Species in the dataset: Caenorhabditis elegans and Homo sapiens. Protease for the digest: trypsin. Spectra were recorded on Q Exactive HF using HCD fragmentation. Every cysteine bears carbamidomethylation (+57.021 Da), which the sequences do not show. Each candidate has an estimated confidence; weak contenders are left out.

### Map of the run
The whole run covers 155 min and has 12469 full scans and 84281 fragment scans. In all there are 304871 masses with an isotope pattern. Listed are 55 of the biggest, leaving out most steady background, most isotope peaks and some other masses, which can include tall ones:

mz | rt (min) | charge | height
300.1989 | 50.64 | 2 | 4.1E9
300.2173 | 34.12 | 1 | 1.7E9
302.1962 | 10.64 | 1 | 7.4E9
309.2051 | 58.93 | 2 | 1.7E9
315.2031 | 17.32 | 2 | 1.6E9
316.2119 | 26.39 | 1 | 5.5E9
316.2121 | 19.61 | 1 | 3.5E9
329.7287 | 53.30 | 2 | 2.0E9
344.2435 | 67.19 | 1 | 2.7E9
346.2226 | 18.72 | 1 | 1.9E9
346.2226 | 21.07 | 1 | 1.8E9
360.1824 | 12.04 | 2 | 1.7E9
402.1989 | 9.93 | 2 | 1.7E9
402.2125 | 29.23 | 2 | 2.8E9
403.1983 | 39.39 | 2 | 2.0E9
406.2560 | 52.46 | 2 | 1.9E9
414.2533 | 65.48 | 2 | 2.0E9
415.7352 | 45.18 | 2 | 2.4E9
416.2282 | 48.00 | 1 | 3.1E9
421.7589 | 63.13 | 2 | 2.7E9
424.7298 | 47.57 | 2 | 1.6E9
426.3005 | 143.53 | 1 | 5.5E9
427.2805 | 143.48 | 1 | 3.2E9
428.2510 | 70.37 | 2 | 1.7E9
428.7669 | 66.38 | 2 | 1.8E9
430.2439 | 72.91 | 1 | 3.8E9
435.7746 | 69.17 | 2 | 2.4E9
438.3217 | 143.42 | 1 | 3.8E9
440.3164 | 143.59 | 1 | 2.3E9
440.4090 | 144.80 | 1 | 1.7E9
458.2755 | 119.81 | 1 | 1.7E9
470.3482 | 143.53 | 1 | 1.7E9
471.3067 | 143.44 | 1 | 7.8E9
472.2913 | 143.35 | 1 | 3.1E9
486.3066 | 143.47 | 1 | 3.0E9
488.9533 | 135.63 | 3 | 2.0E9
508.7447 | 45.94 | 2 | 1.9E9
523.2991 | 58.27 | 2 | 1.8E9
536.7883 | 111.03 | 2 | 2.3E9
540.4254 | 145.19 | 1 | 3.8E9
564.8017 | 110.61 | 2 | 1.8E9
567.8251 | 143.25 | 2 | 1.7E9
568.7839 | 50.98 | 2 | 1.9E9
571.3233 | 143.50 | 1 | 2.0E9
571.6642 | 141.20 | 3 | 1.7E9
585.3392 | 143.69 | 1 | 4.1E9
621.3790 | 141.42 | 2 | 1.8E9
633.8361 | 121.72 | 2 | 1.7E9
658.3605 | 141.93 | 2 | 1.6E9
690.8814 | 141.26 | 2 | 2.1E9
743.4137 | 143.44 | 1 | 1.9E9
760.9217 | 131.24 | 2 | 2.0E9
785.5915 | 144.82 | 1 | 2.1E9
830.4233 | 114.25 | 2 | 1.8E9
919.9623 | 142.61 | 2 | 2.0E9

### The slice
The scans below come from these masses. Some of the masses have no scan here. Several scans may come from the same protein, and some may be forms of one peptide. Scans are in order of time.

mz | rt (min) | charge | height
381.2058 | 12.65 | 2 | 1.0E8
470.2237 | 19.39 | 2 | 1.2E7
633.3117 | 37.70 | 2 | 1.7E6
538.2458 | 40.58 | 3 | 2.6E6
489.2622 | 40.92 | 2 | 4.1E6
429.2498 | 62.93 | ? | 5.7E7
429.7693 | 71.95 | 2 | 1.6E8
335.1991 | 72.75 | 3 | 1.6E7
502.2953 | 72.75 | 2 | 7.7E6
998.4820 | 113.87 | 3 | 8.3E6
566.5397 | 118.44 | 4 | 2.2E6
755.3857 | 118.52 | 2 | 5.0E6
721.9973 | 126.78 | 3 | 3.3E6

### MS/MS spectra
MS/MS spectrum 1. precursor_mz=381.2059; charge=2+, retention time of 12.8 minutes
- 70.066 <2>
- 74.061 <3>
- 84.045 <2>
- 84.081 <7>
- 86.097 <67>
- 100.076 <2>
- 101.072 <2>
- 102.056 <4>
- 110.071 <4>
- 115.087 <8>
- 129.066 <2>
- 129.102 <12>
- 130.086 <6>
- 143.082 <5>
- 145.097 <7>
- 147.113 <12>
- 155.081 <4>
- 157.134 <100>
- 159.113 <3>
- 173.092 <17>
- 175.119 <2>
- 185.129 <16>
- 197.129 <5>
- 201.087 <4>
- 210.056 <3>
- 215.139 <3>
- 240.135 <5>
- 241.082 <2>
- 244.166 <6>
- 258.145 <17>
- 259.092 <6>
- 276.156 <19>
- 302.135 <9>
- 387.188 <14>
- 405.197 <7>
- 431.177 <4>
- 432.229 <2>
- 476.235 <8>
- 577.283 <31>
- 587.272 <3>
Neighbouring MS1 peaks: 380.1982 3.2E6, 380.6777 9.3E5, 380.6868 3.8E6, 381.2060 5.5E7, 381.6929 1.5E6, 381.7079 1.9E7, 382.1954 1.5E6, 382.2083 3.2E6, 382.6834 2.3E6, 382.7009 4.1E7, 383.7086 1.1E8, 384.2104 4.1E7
Match: AITAEEK (99%)
From: Fatty-acid and retinol-binding protein 2 (far-2, P34383)
Peak annotations:
y(1) 147.113
y(2) 276.156
y(3) 405.197
y(4) 476.235
y(5) 577.283
b(2) 185.129
y(1)-H2O 129.102
y(1)-NH3 130.086
y(2)-H2O 258.145
y(3)-H2O 387.188
a(2) 157.134
int TA-CO 145.097
int TA-H2O 155.081
int TA 173.092
int IT-H2O 197.129
int AE 201.087
int IT 215.139
int EE-H2O 241.082
int EE 259.092
int TAE 302.135
int TAEE 431.177
T immonium 74.061
E-H2O immonium 84.045
K-NH3 immonium 84.081
L/I immonium 86.097
E immonium 102.056

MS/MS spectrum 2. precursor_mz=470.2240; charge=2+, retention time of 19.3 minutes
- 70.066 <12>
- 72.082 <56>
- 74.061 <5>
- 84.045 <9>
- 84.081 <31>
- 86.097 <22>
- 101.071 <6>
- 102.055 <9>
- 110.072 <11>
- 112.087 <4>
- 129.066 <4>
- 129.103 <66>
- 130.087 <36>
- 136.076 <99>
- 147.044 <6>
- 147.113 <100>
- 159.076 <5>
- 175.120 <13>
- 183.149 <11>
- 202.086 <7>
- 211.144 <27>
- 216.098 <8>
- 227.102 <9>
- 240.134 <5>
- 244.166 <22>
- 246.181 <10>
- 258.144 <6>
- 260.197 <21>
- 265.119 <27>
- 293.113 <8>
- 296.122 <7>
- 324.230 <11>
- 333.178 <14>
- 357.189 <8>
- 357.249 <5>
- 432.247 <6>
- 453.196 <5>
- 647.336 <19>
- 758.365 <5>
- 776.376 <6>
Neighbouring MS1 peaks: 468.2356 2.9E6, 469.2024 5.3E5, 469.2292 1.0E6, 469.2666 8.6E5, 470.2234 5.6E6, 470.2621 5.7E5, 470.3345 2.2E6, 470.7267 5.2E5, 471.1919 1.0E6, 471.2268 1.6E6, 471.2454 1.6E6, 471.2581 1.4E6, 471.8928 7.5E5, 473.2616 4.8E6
Match: YETNVGEK (98%)
From: ABC-type antigen peptide transporter (haf-4, Q9TZD9)
Peak annotations:
y(1) 147.113
y(3) 333.178
y(4) 432.247
y(6) 647.336
y(7) 776.376
b(2) 293.113
y(1)-H2O 129.103
y(1)-NH3 130.087
y(2)-H2O 258.144
y(7)-H2O 758.365
a(2) 265.119
int TN 216.098
V immonium 72.082
T immonium 74.061
E-H2O immonium 84.045
K-NH3 immonium 84.081
E immonium 102.055
Y immonium 136.076

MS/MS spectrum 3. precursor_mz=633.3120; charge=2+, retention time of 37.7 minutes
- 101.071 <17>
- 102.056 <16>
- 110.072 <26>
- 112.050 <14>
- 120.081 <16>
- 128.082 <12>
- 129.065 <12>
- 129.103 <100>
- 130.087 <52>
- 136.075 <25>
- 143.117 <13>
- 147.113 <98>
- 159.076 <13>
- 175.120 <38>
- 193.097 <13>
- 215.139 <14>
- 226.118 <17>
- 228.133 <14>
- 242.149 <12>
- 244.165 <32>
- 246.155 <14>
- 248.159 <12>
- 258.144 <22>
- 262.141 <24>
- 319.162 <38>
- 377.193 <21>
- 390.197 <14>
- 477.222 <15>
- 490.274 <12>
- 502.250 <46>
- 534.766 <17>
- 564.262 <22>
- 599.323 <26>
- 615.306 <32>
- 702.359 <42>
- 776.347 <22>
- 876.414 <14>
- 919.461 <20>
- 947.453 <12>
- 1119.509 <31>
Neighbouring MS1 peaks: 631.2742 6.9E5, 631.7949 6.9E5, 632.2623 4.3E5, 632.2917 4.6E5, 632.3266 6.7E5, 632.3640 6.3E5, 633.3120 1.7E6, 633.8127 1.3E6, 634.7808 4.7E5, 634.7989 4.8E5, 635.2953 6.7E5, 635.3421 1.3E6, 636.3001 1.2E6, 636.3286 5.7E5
Match: GYRIPDSSAGDK (99%)
From: Protein PET100 homolog, mitochondrial (CELE_Y53F4B.14, Q9NAA4)
Peak annotations:
y(1) 147.113
y(2) 262.141
y(3) 319.162
y(4) 390.197
y(5) 477.222
y(6) 564.262
y(8) 776.347
b(3) 377.193
b(4) 490.274
b(6) 702.359
b(8) 876.414
b(9) 947.453
b(11) 1119.509
y(1)-H2O 129.103
y(1)-NH3 130.087
a(2) 193.097
a(9) 919.461
int AG-CO 101.071
int AG 129.065
int SA 159.076
Y immonium 136.075

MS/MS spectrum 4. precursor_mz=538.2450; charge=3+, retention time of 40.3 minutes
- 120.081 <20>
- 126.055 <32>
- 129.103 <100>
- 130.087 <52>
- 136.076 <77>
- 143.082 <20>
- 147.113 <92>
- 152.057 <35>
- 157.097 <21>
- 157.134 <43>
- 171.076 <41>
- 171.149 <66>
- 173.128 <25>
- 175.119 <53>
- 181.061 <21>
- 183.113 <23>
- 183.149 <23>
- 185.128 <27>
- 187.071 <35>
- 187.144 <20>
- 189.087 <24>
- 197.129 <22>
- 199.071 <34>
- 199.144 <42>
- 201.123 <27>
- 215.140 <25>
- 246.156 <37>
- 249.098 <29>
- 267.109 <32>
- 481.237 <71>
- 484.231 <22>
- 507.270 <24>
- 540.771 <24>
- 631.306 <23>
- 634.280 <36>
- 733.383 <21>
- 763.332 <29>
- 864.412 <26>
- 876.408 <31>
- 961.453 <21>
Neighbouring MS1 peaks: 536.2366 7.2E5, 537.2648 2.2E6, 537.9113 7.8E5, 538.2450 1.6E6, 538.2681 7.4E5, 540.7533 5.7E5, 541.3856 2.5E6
Match: ESEGELSM[Oxidation]SDDRLK with an M+1 precursor (85%)
From: Cysteine--tRNA ligase, cytoplasmic (cars-1, O76618)
Peak annotations:
y(1) 147.113
y(6) 733.383
y(8) 2+ 484.231
y(9) 2+ 540.771
y(1)-H2O 129.103
y(1)-NH3 130.087
b(2)-H2O 199.071
a(2) 189.087

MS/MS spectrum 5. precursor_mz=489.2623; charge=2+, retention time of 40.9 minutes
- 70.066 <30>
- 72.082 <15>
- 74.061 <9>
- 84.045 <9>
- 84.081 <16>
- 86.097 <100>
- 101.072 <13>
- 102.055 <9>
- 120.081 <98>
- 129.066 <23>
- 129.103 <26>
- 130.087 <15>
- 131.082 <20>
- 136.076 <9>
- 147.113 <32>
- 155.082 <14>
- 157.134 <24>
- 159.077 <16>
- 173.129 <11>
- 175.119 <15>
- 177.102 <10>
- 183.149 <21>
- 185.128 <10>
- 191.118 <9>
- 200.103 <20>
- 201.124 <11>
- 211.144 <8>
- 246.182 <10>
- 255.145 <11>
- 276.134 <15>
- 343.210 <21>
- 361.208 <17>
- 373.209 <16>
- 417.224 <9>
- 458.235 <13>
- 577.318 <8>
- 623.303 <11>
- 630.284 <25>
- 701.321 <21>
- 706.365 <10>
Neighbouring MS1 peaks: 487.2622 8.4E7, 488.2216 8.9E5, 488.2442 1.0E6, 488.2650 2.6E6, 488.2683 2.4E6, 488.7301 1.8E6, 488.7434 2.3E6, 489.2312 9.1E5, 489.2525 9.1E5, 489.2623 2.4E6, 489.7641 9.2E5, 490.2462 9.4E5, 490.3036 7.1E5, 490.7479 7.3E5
Match: SAIETSEIK (98%)
From: Probable ATP-dependent RNA helicase DDX55 homolog (ZK512.2, P34640)
Peak annotations:
y(1) 147.113
y(5) 577.318
y(6) 706.365
b(2) 159.077
y(1)-H2O 129.103
y(1)-NH3 130.087
a(2) 131.082
T immonium 74.061
E-H2O immonium 84.045
K-NH3 immonium 84.081
L/I immonium 86.097
E immonium 102.055

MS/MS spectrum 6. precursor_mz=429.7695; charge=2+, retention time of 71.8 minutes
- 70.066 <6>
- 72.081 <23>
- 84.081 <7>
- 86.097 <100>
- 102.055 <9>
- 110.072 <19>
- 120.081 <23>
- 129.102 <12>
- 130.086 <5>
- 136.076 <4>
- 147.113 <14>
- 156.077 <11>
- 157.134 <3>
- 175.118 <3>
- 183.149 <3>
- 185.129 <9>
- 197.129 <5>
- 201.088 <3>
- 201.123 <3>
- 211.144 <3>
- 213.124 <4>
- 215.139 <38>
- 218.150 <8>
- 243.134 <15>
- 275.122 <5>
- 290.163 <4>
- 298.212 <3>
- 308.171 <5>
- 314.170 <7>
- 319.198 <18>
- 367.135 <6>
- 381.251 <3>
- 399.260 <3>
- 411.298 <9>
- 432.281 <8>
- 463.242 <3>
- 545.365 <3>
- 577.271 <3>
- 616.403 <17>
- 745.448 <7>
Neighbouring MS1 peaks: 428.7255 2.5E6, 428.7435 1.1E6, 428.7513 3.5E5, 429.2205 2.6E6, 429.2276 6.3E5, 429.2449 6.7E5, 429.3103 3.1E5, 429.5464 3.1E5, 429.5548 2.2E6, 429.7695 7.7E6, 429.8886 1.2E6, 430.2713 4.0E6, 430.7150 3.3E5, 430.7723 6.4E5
Match: LEALLTAK (99%)
From: Fatty-acid and retinol-binding protein 2 (far-2, P34383)
Peak annotations:
y(1) 147.113
y(2) 218.150
y(3) 319.198
y(4) 432.281
y(5) 545.365
y(6) 616.403
y(7) 745.448
b(2) 243.134
b(3) 314.170
y(1)-H2O 129.102
y(1)-NH3 130.086
y(2)-NH3 201.123
a(2) 215.139
int AL-CO 157.134
int AL 185.129
int EA 201.088
int ALL 298.212
int ALLT 399.260
K-NH3 immonium 84.081
L/I immonium 86.097
E immonium 102.055

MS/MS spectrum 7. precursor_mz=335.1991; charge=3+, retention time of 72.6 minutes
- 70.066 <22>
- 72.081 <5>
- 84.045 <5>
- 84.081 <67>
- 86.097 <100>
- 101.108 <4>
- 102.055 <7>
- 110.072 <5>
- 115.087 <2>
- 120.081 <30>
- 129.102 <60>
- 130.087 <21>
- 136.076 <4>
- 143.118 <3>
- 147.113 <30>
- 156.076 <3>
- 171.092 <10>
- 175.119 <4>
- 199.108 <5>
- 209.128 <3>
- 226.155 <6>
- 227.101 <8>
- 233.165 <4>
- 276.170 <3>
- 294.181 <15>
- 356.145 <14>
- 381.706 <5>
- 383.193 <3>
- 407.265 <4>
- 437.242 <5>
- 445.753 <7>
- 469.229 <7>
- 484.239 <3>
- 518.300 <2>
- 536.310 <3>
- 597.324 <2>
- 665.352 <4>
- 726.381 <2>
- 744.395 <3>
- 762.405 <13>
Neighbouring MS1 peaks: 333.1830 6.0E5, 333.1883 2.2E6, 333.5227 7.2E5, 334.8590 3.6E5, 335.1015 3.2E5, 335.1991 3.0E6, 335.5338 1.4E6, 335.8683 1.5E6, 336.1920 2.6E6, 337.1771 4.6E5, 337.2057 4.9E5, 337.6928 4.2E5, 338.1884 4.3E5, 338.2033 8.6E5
Match: IKPEELFK (99%)
From: Cysteine--tRNA ligase, cytoplasmic (cars-1, O76618)
Peak annotations:
y(1) 147.113
y(2) 294.181
y(3) 407.265
y(4) 536.310
y(5) 665.352
y(6) 762.405
y(6) 2+ 381.706
y(7) 2+ 445.753
b(5) 597.324
y(1)-H2O 129.102
y(1)-NH3 130.087
y(2)-H2O 276.170
y(4)-H2O 518.300
y(6)-H2O 744.395
y(7)-NH3 2+ 437.242
int PE-CO 199.108
int KP 226.155
int PE 227.101
int PEE 356.145
int PEEL 469.229
int KPEE 484.239
P immonium 70.066
E-H2O immonium 84.045
K-NH3 immonium 84.081
L/I immonium 86.097
K immonium 101.108
E immonium 102.055
F immonium 120.081

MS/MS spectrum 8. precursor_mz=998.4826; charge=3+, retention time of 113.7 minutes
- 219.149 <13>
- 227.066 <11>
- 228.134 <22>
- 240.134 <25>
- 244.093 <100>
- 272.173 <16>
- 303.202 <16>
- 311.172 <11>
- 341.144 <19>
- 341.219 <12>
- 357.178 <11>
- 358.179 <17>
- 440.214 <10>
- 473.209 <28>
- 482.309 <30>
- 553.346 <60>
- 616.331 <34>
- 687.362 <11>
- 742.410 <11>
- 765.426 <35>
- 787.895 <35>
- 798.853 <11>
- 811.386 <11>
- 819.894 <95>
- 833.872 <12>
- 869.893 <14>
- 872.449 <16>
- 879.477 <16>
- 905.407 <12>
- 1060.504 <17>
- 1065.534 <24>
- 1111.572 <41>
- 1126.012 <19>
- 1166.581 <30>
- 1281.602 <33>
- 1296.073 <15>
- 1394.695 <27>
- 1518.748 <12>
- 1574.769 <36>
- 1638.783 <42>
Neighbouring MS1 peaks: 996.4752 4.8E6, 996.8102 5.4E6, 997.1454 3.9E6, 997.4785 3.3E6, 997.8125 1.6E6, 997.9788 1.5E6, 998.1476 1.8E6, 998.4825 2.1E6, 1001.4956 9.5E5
Match: VFEYIDREPQIQHN[Deamidated]GEYMPENVVGK with an M+1 precursor (45%)
From: ABC-type antigen peptide transporter (haf-4, Q9TZD9), if the peptide is right
Peak annotations:
y(3) 303.202
y(7) 742.410
b(12) 1518.748
b(17) 2+ 1060.504
b(18) 2+ 1126.012
b(21) 2+ 1296.073
b(3)-H2O 358.179
b(13)-NH3 1638.783
b(13)-NH3 2+ 819.894
a(2) 219.149
int PEN 341.144
int PENV 440.214

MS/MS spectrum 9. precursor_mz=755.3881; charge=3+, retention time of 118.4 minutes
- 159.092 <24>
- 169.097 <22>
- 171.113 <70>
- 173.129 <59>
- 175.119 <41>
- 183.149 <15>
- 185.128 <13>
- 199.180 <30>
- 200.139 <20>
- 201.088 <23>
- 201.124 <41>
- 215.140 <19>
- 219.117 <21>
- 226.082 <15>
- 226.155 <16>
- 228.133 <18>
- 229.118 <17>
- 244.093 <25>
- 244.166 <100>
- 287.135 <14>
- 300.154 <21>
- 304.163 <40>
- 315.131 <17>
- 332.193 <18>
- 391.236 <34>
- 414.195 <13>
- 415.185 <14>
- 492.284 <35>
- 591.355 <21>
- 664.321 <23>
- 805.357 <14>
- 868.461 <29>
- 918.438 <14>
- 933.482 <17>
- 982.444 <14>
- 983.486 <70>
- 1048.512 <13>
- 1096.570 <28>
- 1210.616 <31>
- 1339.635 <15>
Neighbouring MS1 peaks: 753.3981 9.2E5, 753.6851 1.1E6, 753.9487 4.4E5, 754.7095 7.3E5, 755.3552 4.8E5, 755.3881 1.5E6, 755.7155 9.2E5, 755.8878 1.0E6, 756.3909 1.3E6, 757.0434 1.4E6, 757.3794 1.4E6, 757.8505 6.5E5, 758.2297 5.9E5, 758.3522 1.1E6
Match: LLNESRDVLSEWLDHNHGK with an M+2 precursor (50%)
From: Cysteine--tRNA ligase, cytoplasmic (cars-1, O76618), if the peptide is right
Peak annotations:
a(2) 199.180
W immonium 159.092

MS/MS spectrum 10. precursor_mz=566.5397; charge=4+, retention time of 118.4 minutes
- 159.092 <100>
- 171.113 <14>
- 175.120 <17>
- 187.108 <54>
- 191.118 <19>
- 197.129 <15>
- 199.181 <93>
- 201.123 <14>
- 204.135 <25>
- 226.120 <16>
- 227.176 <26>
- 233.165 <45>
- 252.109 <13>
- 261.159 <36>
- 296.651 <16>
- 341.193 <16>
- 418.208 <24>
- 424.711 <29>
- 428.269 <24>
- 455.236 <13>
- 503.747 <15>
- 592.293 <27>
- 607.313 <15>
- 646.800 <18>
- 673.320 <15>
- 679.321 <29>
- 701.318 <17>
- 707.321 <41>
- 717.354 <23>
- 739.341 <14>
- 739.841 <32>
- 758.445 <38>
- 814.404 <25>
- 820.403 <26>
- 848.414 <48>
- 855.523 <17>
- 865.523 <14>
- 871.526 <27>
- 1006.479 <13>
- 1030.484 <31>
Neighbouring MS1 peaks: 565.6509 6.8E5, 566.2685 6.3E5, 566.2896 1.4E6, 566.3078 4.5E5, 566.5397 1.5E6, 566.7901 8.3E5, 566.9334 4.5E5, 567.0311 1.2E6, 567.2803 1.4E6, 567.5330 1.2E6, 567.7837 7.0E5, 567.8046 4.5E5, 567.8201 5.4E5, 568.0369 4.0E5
Match: LLNESRDVLSEWLDHNHGK with an M+1 precursor (90%)
From: Cysteine--tRNA ligase, cytoplasmic (cars-1, O76618)
Peak annotations:
y(2) 204.135
y(3) 341.193
y(4) 455.236
y(5) 592.293
y(5) 2+ 296.651
y(6) 707.321
y(7) 820.403
y(8) 1006.479
y(8) 2+ 503.747
y(17) 3+ 679.321
b(2) 227.176
y(2)-NH3 187.108
a(2) 199.181
int LS 201.123
int HN 252.109
W immonium 159.092

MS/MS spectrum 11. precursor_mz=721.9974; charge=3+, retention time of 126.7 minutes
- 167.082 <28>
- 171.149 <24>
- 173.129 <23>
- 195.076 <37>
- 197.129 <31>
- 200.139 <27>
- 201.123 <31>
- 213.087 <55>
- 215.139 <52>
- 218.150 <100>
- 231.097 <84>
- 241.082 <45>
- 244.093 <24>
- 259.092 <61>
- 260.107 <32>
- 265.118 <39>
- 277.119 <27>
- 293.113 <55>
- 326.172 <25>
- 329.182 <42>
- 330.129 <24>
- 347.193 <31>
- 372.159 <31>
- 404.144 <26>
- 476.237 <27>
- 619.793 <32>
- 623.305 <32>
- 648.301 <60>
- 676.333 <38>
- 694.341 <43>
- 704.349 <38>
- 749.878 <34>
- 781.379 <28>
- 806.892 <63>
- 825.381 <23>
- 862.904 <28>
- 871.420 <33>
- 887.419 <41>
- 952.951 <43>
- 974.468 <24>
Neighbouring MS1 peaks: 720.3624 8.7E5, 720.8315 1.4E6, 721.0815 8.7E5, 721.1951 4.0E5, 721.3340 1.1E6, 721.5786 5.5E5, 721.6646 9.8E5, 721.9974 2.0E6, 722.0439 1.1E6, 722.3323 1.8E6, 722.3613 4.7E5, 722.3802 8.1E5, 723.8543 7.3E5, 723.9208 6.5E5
Match: EEYENFLREQMAFEEAK with an M+1 precursor (99%)
From: Protein PET100 homolog, mitochondrial (CELE_Y53F4B.14, Q9NAA4)
Peak annotations:
y(2) 218.150
y(3) 347.193
y(4) 476.237
y(5) 623.305
y(6) 694.341
y(7) 825.381
y(10) 2+ 619.793
y(11) 2+ 676.333
y(12) 2+ 749.878
y(13) 2+ 806.892
y(14) 2+ 871.420
y(15) 2+ 952.951
b(2) 259.092
y(2)-H2O 200.139
y(2)-NH3 201.123
y(3)-H2O 329.182
y(14)-NH3 2+ 862.904
b(2)-H2O 241.082
b(3)-H2O 404.144
a(2) 231.097
int EN 244.093
int QM 260.107
int EY-CO 265.118
int FE 277.119
int EY 293.113
int EEA 330.129

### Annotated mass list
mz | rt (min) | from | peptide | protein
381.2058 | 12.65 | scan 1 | AITAEEK | far-2
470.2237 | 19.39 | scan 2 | YETNVGEK | haf-4
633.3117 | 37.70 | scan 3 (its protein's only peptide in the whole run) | GYRIPDSSAGDK | Protein PET100 homolog, mitochondrial (Q9NAA4) (rests on one peptide)
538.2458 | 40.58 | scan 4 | ESEGELSM[Oxidation]SDDRLK with an M+1 precursor | cars-1
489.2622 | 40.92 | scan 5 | SAIETSEIK | ZK512.2
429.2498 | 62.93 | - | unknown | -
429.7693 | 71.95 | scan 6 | LEALLTAK | far-2
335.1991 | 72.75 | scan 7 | IKPEELFK | cars-1
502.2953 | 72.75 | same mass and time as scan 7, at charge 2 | IKPEELFK | cars-1
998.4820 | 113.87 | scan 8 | VFEYIDREPQIQHN[Deamidated]GEYMPENVVGK with an M+1 precursor (only a guess) | haf-4, if the peptide is right
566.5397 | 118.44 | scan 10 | LLNESRDVLSEWLDHNHGK with an M+1 precursor | cars-1
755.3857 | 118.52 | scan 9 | LLNESRDVLSEWLDHNHGK with an M+2 precursor (uncertain) | cars-1, if the peptide is right
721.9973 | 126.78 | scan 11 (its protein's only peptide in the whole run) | EEYENFLREQMAFEEAK with an M+1 precursor | Protein PET100 homolog, mitochondrial (Q9NAA4) (rests on one peptide)

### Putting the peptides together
- Scans 1 and 6: 2 peptides of Fatty-acid and retinol-binding protein 2 (far-2, P34383). These scans cover residues 48-54 and 91-98 of its 182 residues.
- Scans 3 and 11: 2 peptides of Protein PET100 homolog, mitochondrial (CELE_Y53F4B.14, Q9NAA4). These scans cover residues 37-48 and 64-80 of its 90 residues.
- Scans 4, 7 and 10: 3 peptides of Cysteine--tRNA ligase, cytoplasmic (cars-1, O76618). These scans cover residues 342-360, 461-474 and 855-862 of its 909 residues. Scan 9 may belong here too.